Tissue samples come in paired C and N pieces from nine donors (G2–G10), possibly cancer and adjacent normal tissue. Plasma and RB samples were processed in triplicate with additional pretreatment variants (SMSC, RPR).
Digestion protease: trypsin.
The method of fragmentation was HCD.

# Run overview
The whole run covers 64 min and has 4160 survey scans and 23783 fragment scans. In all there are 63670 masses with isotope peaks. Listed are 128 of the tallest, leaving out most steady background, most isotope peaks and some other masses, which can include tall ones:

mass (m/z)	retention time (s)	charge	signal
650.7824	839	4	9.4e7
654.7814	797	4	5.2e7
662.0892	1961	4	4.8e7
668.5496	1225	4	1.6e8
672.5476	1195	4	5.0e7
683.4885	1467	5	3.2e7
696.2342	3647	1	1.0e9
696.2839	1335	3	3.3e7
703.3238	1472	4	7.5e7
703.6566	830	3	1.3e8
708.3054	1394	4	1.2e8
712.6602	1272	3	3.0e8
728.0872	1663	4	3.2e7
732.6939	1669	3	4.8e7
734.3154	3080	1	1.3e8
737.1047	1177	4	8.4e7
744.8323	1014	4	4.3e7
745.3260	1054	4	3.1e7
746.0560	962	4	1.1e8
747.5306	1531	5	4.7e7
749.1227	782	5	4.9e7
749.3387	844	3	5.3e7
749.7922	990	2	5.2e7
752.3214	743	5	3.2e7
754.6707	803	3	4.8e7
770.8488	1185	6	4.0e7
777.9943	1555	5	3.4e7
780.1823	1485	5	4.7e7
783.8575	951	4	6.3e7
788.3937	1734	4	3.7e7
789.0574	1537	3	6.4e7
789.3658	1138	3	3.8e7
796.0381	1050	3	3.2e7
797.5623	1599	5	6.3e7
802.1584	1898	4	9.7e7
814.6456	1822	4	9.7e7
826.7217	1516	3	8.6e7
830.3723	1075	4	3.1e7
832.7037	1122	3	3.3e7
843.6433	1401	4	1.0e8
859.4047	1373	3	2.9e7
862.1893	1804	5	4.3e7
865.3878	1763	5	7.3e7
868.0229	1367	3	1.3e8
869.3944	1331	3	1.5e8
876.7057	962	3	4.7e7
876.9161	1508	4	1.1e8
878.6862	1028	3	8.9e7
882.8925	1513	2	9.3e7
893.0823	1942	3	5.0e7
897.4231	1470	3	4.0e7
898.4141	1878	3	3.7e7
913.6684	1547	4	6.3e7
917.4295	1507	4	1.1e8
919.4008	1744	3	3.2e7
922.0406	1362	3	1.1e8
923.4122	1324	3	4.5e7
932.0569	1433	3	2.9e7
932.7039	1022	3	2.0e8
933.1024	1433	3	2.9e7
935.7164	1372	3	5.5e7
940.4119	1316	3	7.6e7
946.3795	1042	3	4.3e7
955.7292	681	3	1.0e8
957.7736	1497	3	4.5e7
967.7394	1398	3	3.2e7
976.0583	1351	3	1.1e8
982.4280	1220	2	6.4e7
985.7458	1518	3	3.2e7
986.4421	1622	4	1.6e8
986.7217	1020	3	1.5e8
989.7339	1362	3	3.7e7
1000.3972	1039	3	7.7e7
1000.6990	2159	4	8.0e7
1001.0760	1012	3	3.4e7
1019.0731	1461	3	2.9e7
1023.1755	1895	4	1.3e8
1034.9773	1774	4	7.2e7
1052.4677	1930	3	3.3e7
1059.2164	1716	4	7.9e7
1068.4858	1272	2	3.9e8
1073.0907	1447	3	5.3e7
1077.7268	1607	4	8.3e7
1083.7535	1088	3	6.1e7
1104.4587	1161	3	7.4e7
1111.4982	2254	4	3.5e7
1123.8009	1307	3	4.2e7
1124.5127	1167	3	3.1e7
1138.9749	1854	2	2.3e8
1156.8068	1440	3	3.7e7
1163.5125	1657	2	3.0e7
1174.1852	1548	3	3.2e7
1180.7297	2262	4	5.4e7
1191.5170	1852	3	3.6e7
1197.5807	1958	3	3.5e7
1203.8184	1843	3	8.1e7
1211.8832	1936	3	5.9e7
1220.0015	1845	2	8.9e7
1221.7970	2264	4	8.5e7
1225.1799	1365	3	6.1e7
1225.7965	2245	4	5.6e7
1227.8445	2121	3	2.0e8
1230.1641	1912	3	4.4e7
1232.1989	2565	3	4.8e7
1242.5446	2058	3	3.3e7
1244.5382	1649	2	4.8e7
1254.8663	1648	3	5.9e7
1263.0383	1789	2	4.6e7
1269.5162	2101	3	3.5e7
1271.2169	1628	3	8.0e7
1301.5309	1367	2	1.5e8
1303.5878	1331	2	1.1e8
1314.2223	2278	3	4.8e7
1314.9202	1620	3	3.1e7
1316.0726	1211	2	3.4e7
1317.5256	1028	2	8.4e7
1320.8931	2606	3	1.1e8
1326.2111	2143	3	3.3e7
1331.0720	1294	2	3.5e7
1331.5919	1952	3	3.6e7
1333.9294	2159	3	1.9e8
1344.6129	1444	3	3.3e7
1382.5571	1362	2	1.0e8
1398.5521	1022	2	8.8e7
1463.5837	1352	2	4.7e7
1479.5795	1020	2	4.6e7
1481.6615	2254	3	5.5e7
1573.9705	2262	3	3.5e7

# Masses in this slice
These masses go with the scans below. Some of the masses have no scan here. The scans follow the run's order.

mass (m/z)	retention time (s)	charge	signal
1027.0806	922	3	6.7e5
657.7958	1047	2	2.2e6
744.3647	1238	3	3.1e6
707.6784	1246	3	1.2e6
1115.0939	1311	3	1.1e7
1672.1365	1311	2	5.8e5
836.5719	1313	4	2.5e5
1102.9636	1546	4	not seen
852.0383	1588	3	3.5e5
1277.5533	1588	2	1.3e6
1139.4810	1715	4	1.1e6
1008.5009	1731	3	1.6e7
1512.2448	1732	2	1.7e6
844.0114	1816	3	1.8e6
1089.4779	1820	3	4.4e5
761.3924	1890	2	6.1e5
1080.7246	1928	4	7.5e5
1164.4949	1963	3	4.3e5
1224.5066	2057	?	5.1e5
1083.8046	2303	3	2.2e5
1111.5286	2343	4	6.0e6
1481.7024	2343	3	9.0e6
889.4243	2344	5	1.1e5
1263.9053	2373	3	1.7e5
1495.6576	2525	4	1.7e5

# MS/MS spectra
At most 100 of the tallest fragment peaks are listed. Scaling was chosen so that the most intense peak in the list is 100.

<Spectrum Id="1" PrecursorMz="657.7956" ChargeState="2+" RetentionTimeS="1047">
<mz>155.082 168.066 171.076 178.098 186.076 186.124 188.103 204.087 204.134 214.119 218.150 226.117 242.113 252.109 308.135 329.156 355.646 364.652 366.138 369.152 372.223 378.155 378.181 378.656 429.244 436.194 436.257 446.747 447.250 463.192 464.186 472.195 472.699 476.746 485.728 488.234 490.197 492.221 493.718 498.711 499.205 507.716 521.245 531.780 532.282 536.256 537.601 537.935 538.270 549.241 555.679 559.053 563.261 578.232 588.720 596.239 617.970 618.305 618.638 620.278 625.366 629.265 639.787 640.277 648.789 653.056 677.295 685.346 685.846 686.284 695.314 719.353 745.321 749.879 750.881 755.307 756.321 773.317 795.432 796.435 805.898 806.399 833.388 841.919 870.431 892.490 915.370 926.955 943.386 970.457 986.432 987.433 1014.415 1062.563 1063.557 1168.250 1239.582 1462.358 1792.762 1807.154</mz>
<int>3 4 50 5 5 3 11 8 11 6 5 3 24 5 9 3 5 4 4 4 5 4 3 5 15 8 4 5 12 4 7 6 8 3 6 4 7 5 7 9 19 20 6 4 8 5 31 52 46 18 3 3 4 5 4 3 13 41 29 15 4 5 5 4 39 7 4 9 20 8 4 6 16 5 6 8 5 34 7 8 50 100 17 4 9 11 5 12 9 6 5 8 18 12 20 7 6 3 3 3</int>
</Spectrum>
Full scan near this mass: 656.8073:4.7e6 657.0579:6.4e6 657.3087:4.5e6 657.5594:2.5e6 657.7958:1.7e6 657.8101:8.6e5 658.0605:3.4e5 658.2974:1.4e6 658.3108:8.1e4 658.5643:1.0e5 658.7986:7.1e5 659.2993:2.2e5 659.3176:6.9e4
Best candidate: ENTHNVGAGGC[+57.0215]AK - strong, 90%
Peak identities:
218.150 → y2
378.181 → y3
464.186 → b4-H2O
485.728 → y10++
492.221 → y5
536.256 → y11++
563.261 → y6
578.232 → b5-H2O
596.239 → b5
620.278 → y7
648.789 → parent-H2O++
677.295 → b6-H2O
695.314 → b6
719.353 → y8
833.388 → y9
970.457 → y10

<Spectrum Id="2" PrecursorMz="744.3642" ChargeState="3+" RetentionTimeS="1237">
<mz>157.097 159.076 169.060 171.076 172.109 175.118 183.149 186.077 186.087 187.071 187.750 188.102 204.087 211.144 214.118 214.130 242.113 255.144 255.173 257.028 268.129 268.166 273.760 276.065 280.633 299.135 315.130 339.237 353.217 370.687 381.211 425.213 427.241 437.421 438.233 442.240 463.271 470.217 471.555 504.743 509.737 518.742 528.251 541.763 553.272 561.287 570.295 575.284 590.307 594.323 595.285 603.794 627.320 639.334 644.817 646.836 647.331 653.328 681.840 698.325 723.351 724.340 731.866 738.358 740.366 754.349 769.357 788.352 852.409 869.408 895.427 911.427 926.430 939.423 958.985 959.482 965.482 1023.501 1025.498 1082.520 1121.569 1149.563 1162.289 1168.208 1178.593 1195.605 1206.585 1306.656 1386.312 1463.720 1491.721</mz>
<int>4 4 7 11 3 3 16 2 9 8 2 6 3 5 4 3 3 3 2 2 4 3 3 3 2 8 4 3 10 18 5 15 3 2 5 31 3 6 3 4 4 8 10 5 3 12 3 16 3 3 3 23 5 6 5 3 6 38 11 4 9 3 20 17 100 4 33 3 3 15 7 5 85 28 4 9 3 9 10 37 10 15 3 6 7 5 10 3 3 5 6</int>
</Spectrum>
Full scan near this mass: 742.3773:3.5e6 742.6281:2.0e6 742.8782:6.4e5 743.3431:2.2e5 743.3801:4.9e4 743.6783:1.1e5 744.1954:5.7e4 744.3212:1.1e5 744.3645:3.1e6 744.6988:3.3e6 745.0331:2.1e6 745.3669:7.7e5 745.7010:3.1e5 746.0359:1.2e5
Best candidate: GQEGRP[+15.9949]GAP[+15.9949]GPIGVGEP[+15.9949]GQP[+15.9949]GPR - moderate, 70%; else something unlisted - very weak, 30%
Peak identities:
157.097 → internal GV
159.076 → internal EG-CO
169.060 → b2-NH3
171.076 → internal P[+15.9949]G
175.118 → y1
183.149 → internal PI-CO
186.087 → b2
187.071 → internal EG
211.144 → internal PI
214.118 → internal GVG
214.130 → internal GR
242.113 → internal QP[+15.9949]
255.144 → y2-NH3
268.129 → internal P[+15.9949]GP
268.166 → internal GPI
299.135 → internal P[+15.9949]GQ
315.130 → b3
370.687 → y7++
381.211 → internal P[+15.9949]GPI
425.213 → y4-NH3
438.233 → internal P[+15.9949]GPIG
442.240 → y4
470.217 → b10++
504.743 → y10-NH3++
509.737 → b11-H2O++
518.742 → b11++
528.251 → b5
541.763 → y11++
553.272 → y5-NH3
570.295 → y5
575.284 → b12++
595.285 → b13-NH3++
603.794 → b13++
627.320 → y6
644.817 → b14-NH3++
646.836 → y13++
653.328 → b14++
681.840 → b15++
698.325 → b7
731.866 → y15++
738.358 → parent-H2O+++
740.366 → y7
769.357 → b8
869.408 → y8
895.427 → b19++
911.427 → a10
926.430 → y9
939.423 → b10
958.985 → y20++
1023.501 → y21++
1025.498 → y10
1082.520 → y11
1121.569 → a12
1149.563 → b12
1178.593 → a13
1195.605 → y12
1206.585 → b13
1463.720 → a16
1491.721 → b16

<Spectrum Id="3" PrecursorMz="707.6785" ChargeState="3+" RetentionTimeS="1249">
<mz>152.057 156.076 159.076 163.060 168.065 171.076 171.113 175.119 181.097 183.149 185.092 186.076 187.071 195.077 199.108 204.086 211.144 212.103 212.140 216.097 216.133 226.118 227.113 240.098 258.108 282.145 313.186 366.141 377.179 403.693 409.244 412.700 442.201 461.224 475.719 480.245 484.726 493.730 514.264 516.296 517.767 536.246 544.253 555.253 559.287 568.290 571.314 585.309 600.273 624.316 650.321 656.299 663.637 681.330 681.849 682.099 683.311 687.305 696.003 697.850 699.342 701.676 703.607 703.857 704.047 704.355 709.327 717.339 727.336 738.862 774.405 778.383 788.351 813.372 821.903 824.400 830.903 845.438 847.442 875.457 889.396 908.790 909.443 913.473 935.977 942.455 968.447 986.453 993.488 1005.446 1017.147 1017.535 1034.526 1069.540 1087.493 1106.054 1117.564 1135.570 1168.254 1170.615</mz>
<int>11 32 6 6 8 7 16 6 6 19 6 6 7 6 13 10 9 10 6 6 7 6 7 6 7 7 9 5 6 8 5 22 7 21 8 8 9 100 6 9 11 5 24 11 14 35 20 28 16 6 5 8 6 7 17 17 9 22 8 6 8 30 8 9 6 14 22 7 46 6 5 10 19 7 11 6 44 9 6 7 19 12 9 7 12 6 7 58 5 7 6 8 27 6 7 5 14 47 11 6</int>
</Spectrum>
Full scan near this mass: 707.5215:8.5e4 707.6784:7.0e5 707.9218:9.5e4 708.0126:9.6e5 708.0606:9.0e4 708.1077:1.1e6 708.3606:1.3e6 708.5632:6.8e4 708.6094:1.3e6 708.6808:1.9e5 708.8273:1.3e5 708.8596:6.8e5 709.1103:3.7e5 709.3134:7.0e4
Best candidate: ATGSTHTAPPITPTTSGTSQAH - very strong, 99%
Peak identities:
156.076 → y1
159.076 → internal TG
171.113 → internal TP-CO
181.097 → internal TP-H2O
183.149 → internal PI-CO
199.108 → internal TP
211.144 → internal PI
212.103 → b3-H2O
216.097 → internal SQ
227.113 → y2
403.693 → b9-H2O++
409.244 → internal PPIT
412.700 → b9++
442.201 → y4
461.224 → b10++
484.726 → y10-H2O++
493.730 → y10++
517.767 → b11++
544.253 → y11++
555.253 → b6
559.287 → b12-H2O++
568.290 → b12++
600.273 → y6
656.299 → b7
687.305 → y7
697.850 → y14++
699.342 → a8
701.676 → parent-H2O+++
709.327 → b8-H2O
727.336 → b8
788.351 → y8
889.396 → y9
968.447 → y10-H2O
986.453 → y10
1034.526 → b11
1087.493 → y11
1117.564 → b12-H2O
1135.570 → b12

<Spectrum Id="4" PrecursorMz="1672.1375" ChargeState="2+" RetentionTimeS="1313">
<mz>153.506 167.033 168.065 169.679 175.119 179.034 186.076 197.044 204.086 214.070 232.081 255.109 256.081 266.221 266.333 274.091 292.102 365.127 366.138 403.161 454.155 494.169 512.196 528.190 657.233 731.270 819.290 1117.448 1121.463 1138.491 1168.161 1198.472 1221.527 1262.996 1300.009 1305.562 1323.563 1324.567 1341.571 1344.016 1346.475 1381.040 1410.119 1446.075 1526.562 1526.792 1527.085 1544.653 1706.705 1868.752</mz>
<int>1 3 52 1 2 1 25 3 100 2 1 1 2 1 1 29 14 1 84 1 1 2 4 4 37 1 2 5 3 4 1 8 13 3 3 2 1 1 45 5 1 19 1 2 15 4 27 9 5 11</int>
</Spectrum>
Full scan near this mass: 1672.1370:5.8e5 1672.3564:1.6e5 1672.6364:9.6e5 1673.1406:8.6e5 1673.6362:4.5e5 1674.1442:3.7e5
Best candidate: FGC[+57.0215]EIENNR carrying about 2205 Da of N-glycan of unsettled composition - strong, 90%
Peak identities:
168.065 → HexNAc-2H2O
175.119 → y1
186.076 → HexNAc-H2O
204.086 → HexNAc
274.091 → NeuAc-H2O
292.102 → NeuAc
365.127 → b3
366.138 → HexHexNAc
403.161 → internal C[+57.0215]EI
494.169 → b4
528.190 → Hex2HexNAc
657.233 → HexHexNAcNeuAc
1138.491 → Y0
1341.571 → Y1
1544.653 → Y2
1706.705 → Y3
1868.752 → Y4

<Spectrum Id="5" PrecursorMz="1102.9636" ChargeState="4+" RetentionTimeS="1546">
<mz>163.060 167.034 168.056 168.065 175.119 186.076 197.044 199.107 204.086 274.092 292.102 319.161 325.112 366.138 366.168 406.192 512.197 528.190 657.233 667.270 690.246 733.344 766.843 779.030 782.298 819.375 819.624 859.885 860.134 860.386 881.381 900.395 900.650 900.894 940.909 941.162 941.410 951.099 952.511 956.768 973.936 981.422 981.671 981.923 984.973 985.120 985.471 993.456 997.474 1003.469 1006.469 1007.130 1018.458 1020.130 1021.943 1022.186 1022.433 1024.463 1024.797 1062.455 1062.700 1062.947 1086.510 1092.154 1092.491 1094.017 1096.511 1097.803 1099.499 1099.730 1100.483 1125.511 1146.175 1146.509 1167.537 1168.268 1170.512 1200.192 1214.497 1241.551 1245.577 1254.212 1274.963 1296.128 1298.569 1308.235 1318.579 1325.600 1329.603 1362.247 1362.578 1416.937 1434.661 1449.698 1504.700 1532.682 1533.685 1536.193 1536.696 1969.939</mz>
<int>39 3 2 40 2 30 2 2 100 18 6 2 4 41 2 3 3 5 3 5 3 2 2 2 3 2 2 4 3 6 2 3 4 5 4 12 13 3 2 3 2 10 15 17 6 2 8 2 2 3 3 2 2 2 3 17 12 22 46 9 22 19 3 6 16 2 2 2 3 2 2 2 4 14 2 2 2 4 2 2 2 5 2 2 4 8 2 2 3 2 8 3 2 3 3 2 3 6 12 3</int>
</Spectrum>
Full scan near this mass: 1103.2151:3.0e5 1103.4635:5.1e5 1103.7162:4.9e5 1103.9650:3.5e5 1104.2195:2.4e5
Best candidate: LPNNHSTASPLGM[+15.9949]PHGAAAFVDTC[+57.0215]SGDK carrying about 1541 Da of N-glycan of unsettled composition - strong, 90%
Peak identities:
168.065 → HexNAc-2H2O
186.076 → HexNAc-H2O
204.086 → HexNAc
319.161 → y3
366.138 → HexHexNAc
406.192 → y4
528.190 → Hex2HexNAc
667.270 → y6
766.843 → y15++
782.298 → y7
819.375 → Y2++++
819.624 → Y2++++ M+1
859.885 → Y3++++
860.134 → Y3++++ M+1
860.386 → Y3++++ M+2
881.381 → y8
900.395 → Y4++++
900.650 → Y4++++ M+1
900.894 → Y4++++ M+2
940.909 → Y5++++
941.162 → Y5++++ M+1
941.410 → Y5++++ M+2
956.768 → Y0+++
973.936 → y19++
985.471 → b20-H2O++
1024.463 → Y1+++
1024.797 → Y1+++ M+1
1092.154 → Y2+++
1092.491 → Y2+++ M+1
1146.175 → Y3+++
1146.509 → Y3+++ M+1
1170.512 → y11
1200.192 → Y4+++
1241.551 → y12
1254.212 → Y5+++
1298.569 → y13
1329.603 → y26++
1434.661 → Y0++
1532.682 → y15
1533.685 → y15 M+1
1536.193 → Y1++
1536.696 → Y1++ M+1
1969.939 → b20-H2O

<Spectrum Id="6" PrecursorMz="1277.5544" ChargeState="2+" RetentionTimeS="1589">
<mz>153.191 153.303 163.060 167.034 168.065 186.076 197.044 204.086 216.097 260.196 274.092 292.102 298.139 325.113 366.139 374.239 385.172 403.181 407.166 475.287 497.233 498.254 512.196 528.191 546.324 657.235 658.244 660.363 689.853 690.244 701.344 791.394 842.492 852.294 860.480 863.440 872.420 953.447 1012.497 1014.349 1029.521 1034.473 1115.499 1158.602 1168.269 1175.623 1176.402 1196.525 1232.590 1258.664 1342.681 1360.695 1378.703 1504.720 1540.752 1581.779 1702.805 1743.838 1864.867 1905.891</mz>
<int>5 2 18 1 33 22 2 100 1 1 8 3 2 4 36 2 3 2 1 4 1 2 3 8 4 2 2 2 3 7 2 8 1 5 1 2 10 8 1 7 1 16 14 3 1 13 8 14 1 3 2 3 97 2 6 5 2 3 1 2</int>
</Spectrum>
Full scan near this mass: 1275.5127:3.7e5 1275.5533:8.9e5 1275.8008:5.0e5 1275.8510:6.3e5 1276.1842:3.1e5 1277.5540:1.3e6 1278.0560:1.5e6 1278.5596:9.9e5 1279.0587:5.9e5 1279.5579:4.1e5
Best candidate: DSLSINATNIK with an N-glycan of about 1378 Da, composition not settled - strong, 90%
Peak identities:
168.065 → HexNAc-2H2O
186.076 → HexNAc-H2O
204.086 → HexNAc
216.097 → internal TN
260.196 → y2
298.139 → b3-H2O
366.139 → HexHexNAc
374.239 → y3
385.172 → b4-H2O
403.181 → b4
475.287 → y4
498.254 → b5-H2O
528.191 → Hex2HexNAc
546.324 → y5
660.363 → y6
689.853 → Y1++
701.344 → b7
791.394 → Y2++
860.480 → y8
872.420 → Y3++
953.447 → Y4++
1012.497 → b10-NH3
1029.521 → b10
1034.473 → Y5++
1175.623 → Y0
1378.703 → Y1
1581.779 → Y2
1743.838 → Y3
1905.891 → Y4

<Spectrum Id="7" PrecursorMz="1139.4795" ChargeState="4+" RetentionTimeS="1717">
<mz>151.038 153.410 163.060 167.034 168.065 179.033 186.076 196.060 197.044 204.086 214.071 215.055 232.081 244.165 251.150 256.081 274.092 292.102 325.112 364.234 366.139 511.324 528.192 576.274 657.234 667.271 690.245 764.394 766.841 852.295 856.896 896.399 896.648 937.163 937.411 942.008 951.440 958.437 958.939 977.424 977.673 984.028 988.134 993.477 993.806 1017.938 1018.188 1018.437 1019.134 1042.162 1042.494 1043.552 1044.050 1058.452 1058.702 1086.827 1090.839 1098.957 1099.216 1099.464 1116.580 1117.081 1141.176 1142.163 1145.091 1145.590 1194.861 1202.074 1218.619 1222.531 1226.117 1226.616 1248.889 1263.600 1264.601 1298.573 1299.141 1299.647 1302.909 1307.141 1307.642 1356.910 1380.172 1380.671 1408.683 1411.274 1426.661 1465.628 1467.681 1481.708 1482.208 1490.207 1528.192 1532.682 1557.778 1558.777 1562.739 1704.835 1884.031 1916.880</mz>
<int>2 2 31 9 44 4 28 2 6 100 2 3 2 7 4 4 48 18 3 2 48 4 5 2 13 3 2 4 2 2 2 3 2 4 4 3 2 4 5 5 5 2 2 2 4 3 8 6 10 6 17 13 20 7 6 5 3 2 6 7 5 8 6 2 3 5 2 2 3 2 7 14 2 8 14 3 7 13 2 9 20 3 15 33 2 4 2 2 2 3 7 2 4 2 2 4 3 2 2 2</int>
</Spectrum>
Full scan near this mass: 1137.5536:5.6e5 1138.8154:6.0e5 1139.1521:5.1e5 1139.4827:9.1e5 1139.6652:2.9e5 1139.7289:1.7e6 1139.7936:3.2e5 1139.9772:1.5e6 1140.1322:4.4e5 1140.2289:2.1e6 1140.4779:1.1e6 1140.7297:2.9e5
Best candidate: unidentified

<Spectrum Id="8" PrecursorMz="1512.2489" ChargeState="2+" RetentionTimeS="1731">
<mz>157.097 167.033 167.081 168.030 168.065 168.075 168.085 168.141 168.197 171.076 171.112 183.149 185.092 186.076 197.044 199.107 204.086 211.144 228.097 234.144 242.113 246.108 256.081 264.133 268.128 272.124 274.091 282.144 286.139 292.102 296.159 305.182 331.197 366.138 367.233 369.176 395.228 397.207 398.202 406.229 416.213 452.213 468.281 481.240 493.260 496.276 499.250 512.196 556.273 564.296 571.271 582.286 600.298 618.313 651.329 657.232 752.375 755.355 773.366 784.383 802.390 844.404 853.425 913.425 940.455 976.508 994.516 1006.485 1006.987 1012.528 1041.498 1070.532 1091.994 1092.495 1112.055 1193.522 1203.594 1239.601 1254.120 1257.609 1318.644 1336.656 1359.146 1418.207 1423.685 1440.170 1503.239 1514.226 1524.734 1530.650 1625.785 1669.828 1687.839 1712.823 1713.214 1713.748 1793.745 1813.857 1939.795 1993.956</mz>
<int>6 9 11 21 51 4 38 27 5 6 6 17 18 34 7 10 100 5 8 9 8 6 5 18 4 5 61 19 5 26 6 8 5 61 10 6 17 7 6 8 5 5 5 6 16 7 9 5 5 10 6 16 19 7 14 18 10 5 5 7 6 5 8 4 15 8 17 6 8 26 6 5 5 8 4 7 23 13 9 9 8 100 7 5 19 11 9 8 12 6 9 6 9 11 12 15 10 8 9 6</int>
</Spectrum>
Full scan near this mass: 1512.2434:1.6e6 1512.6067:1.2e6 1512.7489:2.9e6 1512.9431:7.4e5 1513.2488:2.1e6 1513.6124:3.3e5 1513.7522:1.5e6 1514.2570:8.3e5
Best candidate: TSGLGTTPSPIPTTSTTSPPTTSTTSASTASK - very strong, 99%
Peak identities:
171.076 → b2-H2O
228.097 → b3-H2O
234.144 → y2
246.108 → b3
264.133 → internal PSP-H2O
268.128 → internal TPS-H2O
282.144 → internal PSP
286.139 → internal TPS
296.159 → internal PPT
305.182 → y3
395.228 → internal PSPI
397.207 → internal PPTT
398.202 → b5-H2O
406.229 → y4
416.213 → b5
493.260 → y5
499.250 → b6-H2O
564.296 → y6
600.298 → b7-H2O
618.313 → b7
651.329 → y7
752.375 → y8
784.383 → b9-H2O
802.390 → b9
853.425 → y9
940.455 → y10
994.516 → b11-H2O
1006.485 → y21++
1006.987 → y21++ M+1
1012.528 → b11
1041.498 → y11
1203.594 → y25++
1239.601 → y13
1254.120 → y26++
1318.644 → y14-H2O
1336.656 → y14
1418.207 → y30++
1423.685 → y15
1503.239 → parent-H2O++
1524.734 → y16
1625.785 → y17
1669.828 → b18-H2O
1687.839 → b18
1712.823 → y18
1813.857 → y19
1993.956 → y21-H2O

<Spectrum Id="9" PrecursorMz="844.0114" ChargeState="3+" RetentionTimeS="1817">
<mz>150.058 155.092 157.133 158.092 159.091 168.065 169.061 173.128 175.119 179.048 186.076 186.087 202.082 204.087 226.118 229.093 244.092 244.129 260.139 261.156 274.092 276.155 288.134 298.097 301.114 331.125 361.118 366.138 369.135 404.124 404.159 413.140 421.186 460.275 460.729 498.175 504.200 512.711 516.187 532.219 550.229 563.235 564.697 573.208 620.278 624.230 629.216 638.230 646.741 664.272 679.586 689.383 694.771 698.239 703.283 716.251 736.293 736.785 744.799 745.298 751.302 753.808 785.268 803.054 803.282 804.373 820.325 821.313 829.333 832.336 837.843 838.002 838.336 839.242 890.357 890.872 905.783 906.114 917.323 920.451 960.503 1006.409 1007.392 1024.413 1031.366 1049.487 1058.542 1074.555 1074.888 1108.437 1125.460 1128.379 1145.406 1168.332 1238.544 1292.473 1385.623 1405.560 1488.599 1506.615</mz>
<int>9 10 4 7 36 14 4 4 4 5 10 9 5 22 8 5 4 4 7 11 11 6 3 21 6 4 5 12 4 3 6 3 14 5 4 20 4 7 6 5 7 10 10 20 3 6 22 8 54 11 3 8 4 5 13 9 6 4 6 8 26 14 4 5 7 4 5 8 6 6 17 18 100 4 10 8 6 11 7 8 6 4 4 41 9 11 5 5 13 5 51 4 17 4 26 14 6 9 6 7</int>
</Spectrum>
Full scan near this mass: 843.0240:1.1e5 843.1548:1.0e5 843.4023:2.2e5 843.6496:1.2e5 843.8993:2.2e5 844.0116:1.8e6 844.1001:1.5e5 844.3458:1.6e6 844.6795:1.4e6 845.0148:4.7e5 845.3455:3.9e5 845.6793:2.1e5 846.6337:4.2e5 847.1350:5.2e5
Best candidate: HC[+57.0215]AEMSSNNNFLTWSSNEC[+57.0215]NK - very strong, 99%
Peak identities:
159.091 → imm. W
202.082 → internal SN
229.093 → internal NN
244.092 → internal NE
244.129 → y2-NH3
260.139 → internal TW-CO
261.156 → y2
288.134 → internal TW
298.097 → b2
331.125 → internal SNE
361.118 → internal C[+57.0215]AE
369.135 → b3
404.124 → internal NEC[+57.0215]
404.159 → y3-NH3
421.186 → y3
498.175 → b4
504.200 → y8-NH3++
512.711 → y8++
516.187 → b9++
532.219 → y4-H2O
550.229 → y4
563.235 → y9++
564.697 → b10-NH3++
573.208 → b10++
629.216 → b5
638.230 → b11-NH3++
646.741 → b11++
664.272 → y5
694.771 → b12-NH3++
698.239 → b6-H2O
703.283 → b12++
716.251 → b6
744.799 → b13-H2O++
745.298 → b13-NH3++
751.302 → y6
753.808 → b13++
785.268 → b7-H2O
803.282 → b7
820.325 → y7-H2O
821.313 → y7-NH3
837.843 → b14-H2O++
838.002 → parent-H2O+++
838.336 → y7
890.357 → b15++
917.323 → b8
1006.409 → y8-H2O
1007.392 → y8-NH3
1024.413 → y8
1031.366 → b9
1108.437 → y9-NH3
1125.460 → y9
1128.379 → b10-NH3
1145.406 → b10
1238.544 → y10
1292.473 → b11
1385.623 → y11
1405.560 → b12
1488.599 → b13-H2O
1506.615 → b13

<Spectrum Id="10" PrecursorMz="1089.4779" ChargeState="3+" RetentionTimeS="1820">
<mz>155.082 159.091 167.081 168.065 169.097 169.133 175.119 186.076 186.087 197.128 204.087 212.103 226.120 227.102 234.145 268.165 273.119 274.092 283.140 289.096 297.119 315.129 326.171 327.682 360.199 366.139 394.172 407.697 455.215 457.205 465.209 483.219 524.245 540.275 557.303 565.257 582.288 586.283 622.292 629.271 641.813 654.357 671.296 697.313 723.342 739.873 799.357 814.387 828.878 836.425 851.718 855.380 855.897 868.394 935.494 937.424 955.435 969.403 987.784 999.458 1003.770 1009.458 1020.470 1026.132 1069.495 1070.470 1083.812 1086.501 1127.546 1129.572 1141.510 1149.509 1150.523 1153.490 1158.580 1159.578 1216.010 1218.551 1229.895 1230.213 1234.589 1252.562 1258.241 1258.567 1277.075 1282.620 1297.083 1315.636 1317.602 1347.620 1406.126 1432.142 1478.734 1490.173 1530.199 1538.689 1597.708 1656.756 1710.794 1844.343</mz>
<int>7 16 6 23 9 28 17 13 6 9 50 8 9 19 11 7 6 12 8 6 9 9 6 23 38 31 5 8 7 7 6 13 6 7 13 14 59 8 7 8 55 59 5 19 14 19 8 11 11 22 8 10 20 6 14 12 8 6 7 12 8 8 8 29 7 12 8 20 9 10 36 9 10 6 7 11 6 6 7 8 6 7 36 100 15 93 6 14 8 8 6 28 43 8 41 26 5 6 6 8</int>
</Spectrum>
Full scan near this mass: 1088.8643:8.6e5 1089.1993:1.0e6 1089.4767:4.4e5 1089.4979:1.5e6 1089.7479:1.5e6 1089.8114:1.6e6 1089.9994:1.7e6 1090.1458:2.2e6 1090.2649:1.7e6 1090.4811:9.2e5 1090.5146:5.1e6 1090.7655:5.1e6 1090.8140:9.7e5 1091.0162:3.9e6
Best candidate: WAC[+57.0215]QQGTHC[+57.0215]PSTC[+57.0215]TLYGEGHVITFDGQR - strong, 90%
Peak identities:
159.091 → imm. W
175.119 → y1
360.199 → y3
622.292 → y5
723.342 → y6
836.425 → y7
935.494 → y8
969.403 → b8
1003.770 → y26+++
1069.495 → y19++
1083.812 → parent-NH3+++
1129.572 → y10
1149.509 → y20++
1216.010 → b21++
1297.083 → y23++
1315.636 → y12

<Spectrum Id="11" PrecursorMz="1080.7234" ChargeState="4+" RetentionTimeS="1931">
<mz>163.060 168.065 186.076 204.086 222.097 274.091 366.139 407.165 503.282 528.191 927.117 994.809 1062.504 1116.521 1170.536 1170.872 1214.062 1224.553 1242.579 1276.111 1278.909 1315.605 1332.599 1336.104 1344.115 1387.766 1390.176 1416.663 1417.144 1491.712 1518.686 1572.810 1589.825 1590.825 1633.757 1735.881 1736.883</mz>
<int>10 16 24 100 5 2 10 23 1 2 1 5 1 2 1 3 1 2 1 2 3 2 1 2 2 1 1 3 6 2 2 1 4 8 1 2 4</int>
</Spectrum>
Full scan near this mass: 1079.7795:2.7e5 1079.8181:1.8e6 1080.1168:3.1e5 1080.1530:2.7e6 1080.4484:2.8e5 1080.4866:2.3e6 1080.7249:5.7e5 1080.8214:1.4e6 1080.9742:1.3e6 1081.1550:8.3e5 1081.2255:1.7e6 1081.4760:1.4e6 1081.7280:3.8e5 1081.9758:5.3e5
Best candidate: no reliable match

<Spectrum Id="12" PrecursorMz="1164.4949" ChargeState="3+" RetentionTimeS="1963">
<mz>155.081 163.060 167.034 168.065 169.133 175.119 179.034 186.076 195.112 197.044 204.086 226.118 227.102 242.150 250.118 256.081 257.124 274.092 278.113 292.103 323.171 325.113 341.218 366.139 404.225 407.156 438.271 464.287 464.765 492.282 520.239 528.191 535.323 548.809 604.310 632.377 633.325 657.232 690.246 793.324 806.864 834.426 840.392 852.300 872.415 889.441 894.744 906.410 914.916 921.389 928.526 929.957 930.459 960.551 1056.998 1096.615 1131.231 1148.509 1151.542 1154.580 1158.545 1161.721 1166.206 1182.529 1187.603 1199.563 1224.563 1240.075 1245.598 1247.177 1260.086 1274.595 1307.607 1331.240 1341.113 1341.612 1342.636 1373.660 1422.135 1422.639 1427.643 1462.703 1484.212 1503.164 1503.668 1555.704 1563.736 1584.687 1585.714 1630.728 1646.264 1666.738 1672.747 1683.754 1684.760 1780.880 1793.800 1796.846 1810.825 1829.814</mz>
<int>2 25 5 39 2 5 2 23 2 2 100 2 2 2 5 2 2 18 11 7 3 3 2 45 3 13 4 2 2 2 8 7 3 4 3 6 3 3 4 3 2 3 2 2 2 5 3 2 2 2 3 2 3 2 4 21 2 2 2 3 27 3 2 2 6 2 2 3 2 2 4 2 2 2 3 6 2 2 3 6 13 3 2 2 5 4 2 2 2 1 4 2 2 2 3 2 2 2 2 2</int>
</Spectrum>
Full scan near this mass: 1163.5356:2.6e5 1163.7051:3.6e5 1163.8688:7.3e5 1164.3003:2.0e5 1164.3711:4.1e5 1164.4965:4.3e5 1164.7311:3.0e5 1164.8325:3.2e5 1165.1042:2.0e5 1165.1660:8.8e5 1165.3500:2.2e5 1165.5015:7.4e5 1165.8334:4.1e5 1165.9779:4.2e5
Best candidate: NYEIIQQPMSYDNLTQR carrying about 1378 Da of N-glycan of unsettled composition - strong, 90%
Peak identities:
168.065 → HexNAc-2H2O
175.119 → y1
186.076 → HexNAc-H2O
204.086 → HexNAc
226.118 → internal QP
242.150 → internal IQ
250.118 → a2
257.124 → internal QQ
278.113 → b2
366.139 → HexHexNAc
404.225 → y3
407.156 → b3
520.239 → b4
528.191 → Hex2HexNAc
633.325 → b5
840.392 → Y2+++
872.415 → b7-NH3
889.441 → b7
1056.998 → Y0++
1158.545 → Y1++
1224.563 → y10
1260.086 → Y2++
1341.113 → Y3++
1341.612 → Y3++ M+1
1422.135 → Y4++
1422.639 → Y4++ M+1
1503.164 → Y5++
1503.668 → Y5++ M+1
1793.800 → b15-NH3
1810.825 → b15

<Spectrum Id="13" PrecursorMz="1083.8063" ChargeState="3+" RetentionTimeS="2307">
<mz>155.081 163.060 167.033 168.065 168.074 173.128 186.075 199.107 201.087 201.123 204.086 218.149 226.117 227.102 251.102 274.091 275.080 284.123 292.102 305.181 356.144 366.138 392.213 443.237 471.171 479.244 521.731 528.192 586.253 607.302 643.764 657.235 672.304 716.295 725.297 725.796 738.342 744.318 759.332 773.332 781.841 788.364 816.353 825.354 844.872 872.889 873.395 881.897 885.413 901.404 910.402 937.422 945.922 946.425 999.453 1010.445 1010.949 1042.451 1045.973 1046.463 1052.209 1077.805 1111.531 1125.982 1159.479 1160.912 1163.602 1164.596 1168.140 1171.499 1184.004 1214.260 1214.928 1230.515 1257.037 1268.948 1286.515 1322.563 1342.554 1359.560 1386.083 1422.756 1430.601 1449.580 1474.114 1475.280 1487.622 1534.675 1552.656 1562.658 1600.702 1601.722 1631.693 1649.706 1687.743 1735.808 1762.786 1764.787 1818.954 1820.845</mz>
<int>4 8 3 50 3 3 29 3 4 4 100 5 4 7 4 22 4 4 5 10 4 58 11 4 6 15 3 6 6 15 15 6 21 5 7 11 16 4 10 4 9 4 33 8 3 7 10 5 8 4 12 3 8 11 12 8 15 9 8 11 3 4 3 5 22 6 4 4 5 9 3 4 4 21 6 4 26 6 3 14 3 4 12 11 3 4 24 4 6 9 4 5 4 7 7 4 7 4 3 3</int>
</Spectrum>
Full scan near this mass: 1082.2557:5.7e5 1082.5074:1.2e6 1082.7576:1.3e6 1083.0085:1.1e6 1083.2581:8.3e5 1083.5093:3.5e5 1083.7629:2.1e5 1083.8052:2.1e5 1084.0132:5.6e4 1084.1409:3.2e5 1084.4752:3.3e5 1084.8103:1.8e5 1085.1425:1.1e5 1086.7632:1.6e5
Best candidate: RGTGAGGDSGPEEDYLSLGAEAC[+57.0215]NFMQSSSAK - very strong, 99%
Peak identities:
155.081 → internal GP
199.107 → internal PE-CO
201.087 → internal AE
201.123 → y2-NH3
218.149 → y2
227.102 → internal PE
275.080 → internal C[+57.0215]N
284.123 → internal GPE
305.181 → y3
356.144 → internal PEE
392.213 → y4
443.237 → b5
471.171 → internal PEED
479.244 → y5
521.731 → b12++
586.253 → b13++
607.302 → y6
643.764 → b14++
672.304 → b8
716.295 → b15-H2O++
725.297 → b15++
725.796 → b15++ M+1
738.342 → y7
744.318 → y14++
759.332 → b9
773.332 → b16-NH3++
781.841 → b16++
788.364 → a10
816.353 → b10
825.354 → b17++
872.889 → b18-H2O++
873.395 → b18-NH3++
881.897 → b18++
885.413 → y8
901.404 → b19-H2O++
910.402 → b19++
937.422 → b20-NH3++
945.922 → b20++
946.425 → b20++ M+1
999.453 → y9
1010.445 → b21++
1010.949 → b21++ M+1
1042.451 → b12
1045.973 → b22++
1077.805 → parent-H2O+++
1125.982 → b23++
1159.479 → y10
1171.499 → b13
1230.515 → y11
1286.515 → b14
1342.554 → y12-NH3
1359.560 → y12
1386.083 → b27++
1430.601 → y13
1449.580 → b15
1487.622 → y14
1534.675 → a16
1562.658 → b16
1600.702 → y15
1631.693 → b17-H2O
1649.706 → b17
1687.743 → y16
1762.786 → b18

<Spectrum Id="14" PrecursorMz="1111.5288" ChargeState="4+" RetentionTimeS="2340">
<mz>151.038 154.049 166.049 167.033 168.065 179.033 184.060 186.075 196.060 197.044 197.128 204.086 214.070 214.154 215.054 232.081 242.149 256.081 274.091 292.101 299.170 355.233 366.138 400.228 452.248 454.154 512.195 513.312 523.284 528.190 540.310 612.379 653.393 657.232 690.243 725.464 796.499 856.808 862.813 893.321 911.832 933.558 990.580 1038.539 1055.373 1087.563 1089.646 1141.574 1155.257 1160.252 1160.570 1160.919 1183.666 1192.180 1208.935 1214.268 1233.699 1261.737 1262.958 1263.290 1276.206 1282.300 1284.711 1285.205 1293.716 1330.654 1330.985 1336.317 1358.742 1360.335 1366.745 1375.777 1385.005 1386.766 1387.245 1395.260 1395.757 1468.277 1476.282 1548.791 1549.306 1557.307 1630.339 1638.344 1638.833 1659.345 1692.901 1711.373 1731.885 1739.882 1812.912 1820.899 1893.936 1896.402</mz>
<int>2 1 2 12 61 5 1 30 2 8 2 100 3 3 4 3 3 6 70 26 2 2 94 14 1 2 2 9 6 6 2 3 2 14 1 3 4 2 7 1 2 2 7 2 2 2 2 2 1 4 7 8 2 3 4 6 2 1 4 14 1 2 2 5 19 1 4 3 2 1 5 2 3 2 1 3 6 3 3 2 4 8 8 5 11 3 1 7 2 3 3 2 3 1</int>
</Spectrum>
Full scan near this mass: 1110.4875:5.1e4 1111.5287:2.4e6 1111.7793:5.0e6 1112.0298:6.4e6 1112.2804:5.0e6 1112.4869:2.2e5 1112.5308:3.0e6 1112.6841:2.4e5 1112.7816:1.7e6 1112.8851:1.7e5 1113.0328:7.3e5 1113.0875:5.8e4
Best candidate: QLINALQIN[+2059.7349]NTAVGHALVLPAGR - strong, 90%
Peak identities:
168.065 → HexNAc-2H2O
186.075 → HexNAc-H2O
204.086 → HexNAc
214.154 → a2
242.149 → b2
274.091 → NeuAc-H2O
292.101 → NeuAc
299.170 → internal INA
355.233 → b3
366.138 → HexHexNAc
400.228 → y4
452.248 → b4-NH3
512.195 → HexHexNAcFuc
513.312 → y5
523.284 → b5-NH3
528.190 → Hex2HexNAc
540.310 → b5
612.379 → y6
653.393 → b6
657.232 → HexHexNAcNeuAc
725.464 → y7
796.499 → y8
862.813 → Y1+++
933.558 → y9
990.580 → y10
1038.539 → Y4+++
1089.646 → y11
1192.180 → Y0++
1261.737 → y13
1293.716 → Y1++
1358.742 → y14-NH3
1366.745 → Y1+Fuc++
1375.777 → y14
1395.260 → Y2++
1395.757 → Y2++ M+1
1468.277 → Y2+Fuc++
1476.282 → Y3++
1557.307 → Y4++
1638.344 → Y5++
1638.833 → Y5++ M+1

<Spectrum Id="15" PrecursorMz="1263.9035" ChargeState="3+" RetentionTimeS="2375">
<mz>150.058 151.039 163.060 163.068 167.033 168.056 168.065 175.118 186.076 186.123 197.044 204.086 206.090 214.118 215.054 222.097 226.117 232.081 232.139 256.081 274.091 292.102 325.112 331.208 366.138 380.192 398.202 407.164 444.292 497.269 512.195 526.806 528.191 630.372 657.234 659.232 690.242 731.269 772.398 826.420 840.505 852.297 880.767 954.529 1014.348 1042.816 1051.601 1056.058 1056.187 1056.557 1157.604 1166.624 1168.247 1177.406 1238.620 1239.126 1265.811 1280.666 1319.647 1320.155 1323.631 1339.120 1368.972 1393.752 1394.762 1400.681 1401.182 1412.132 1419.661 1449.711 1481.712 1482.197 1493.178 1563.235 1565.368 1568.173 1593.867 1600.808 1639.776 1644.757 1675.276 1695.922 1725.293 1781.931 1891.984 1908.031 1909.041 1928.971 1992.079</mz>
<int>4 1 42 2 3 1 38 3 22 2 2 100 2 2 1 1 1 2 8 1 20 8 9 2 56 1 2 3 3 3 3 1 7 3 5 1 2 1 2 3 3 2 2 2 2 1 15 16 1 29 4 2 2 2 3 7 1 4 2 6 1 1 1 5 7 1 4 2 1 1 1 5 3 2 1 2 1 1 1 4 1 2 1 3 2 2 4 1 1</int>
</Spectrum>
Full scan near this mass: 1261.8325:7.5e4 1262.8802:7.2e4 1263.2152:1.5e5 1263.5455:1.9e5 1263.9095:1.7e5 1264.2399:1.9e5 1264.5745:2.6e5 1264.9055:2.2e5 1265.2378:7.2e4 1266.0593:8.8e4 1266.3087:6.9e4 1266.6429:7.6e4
Best candidate: NVTTVLNDPNPIWLVGR, glycosylated (about 1882 Da of glycan, composition uncertain) - strong, 90%
Peak identities:
168.065 → HexNAc-2H2O
175.118 → y1
186.076 → HexNAc-H2O
186.123 → a2
204.086 → HexNAc
214.118 → b2
232.139 → y2
274.091 → NeuAc-H2O
292.102 → NeuAc
331.208 → y3
366.138 → HexHexNAc
398.202 → b4-H2O
444.292 → y4
497.269 → b5-H2O
512.195 → HexHexNAcFuc
528.191 → Hex2HexNAc
630.372 → y5
657.234 → HexHexNAcNeuAc
840.505 → y7
1051.601 → y9
1056.058 → Y1++
1056.557 → Y1++ M+1
1157.604 → Y2++
1166.624 → y10
1238.620 → Y3++
1239.126 → Y3++ M+1
1280.666 → y11
1319.647 → Y4++
1393.752 → y12
1394.762 → y12 M+1
1400.681 → Y5++
1401.182 → Y5++ M+1
1593.867 → y14
1908.031 → Y0
1909.041 → Y0 M+1

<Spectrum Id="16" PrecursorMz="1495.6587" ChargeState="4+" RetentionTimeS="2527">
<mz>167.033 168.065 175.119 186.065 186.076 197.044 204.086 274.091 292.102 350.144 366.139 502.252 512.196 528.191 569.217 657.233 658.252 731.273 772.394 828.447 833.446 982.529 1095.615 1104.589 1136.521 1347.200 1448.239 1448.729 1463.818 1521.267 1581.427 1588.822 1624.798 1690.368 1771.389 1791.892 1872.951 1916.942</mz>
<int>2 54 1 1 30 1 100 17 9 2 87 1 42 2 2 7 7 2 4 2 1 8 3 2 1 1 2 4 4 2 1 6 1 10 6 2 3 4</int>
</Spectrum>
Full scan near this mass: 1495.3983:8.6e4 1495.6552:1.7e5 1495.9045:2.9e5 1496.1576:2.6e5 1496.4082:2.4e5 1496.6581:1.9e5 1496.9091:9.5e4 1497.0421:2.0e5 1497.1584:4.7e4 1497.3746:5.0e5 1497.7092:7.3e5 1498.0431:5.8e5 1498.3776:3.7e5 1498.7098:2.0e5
Best candidate: SDSVILNVLYGPDAPTISPLNTSYR plus an N-glycan near 3285 Da; its composition is open, taking the precursor as the M+2 isotope peak - strong, 90%
Peak identities:
168.065 → HexNAc-2H2O
175.119 → y1
186.076 → HexNAc-H2O
204.086 → HexNAc
274.091 → NeuAc-H2O
292.102 → NeuAc
366.139 → HexHexNAc
502.252 → b5
512.196 → HexHexNAcFuc
528.191 → Hex2HexNAc
657.233 → HexHexNAcNeuAc
828.447 → b8
982.529 → y18++
1104.589 → b10
1448.239 → Y1++
1448.729 → Y1++ M+1
1521.267 → Y1+Fuc++
1588.822 → y15
1624.798 → b16-H2O

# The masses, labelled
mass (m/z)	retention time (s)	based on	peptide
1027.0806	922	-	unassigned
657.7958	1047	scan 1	ENTHNVGAGGC[+57.0215]AK
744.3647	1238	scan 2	GQEGRP[+15.9949]GAP[+15.9949]GPIGVGEP[+15.9949]GQP[+15.9949]GPR (uncertain)
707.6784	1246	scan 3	ATGSTHTAPPITPTTSGTSQAH
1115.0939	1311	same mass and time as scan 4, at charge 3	FGC[+57.0215]EIENNR plus an N-glycan near 2205 Da; its composition is open
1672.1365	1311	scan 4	FGC[+57.0215]EIENNR plus an N-glycan near 2205 Da; its composition is open
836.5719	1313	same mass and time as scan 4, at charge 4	FGC[+57.0215]EIENNR carrying about 2205 Da of N-glycan of unsettled composition
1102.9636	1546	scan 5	LPNNHSTASPLGM[+15.9949]PHGAAAFVDTC[+57.0215]SGDK, glycosylated (about 1541 Da of glycan, composition uncertain)
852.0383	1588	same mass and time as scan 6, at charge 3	DSLSINATNIK with an N-glycan of about 1378 Da, composition not settled
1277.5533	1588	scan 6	DSLSINATNIK carrying about 1378 Da of N-glycan of unsettled composition
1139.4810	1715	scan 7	unassigned
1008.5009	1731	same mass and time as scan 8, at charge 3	TSGLGTTPSPIPTTSTTSPPTTSTTSASTASK
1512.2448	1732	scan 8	TSGLGTTPSPIPTTSTTSPPTTSTTSASTASK
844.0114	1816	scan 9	HC[+57.0215]AEMSSNNNFLTWSSNEC[+57.0215]NK
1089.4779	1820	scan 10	WAC[+57.0215]QQGTHC[+57.0215]PSTC[+57.0215]TLYGEGHVITFDGQR
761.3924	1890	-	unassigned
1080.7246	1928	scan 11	unassigned
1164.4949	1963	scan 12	NYEIIQQPMSYDNLTQR, glycosylated (about 1378 Da of glycan, composition uncertain)
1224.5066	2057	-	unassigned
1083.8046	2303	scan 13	RGTGAGGDSGPEEDYLSLGAEAC[+57.0215]NFMQSSSAK
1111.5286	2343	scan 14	QLINALQIN[+2059.7349]NTAVGHALVLPAGR
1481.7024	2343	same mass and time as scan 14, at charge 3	QLINALQIN[+2059.7349]NTAVGHALVLPAGR
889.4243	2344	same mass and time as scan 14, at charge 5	QLINALQIN[+2059.7349]NTAVGHALVLPAGR
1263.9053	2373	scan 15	NVTTVLNDPNPIWLVGR carrying about 1882 Da of N-glycan of unsettled composition
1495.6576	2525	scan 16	SDSVILNVLYGPDAPTISPLNTSYR with an N-glycan of about 3285 Da, composition not settled, taking the precursor as the M+2 isotope peak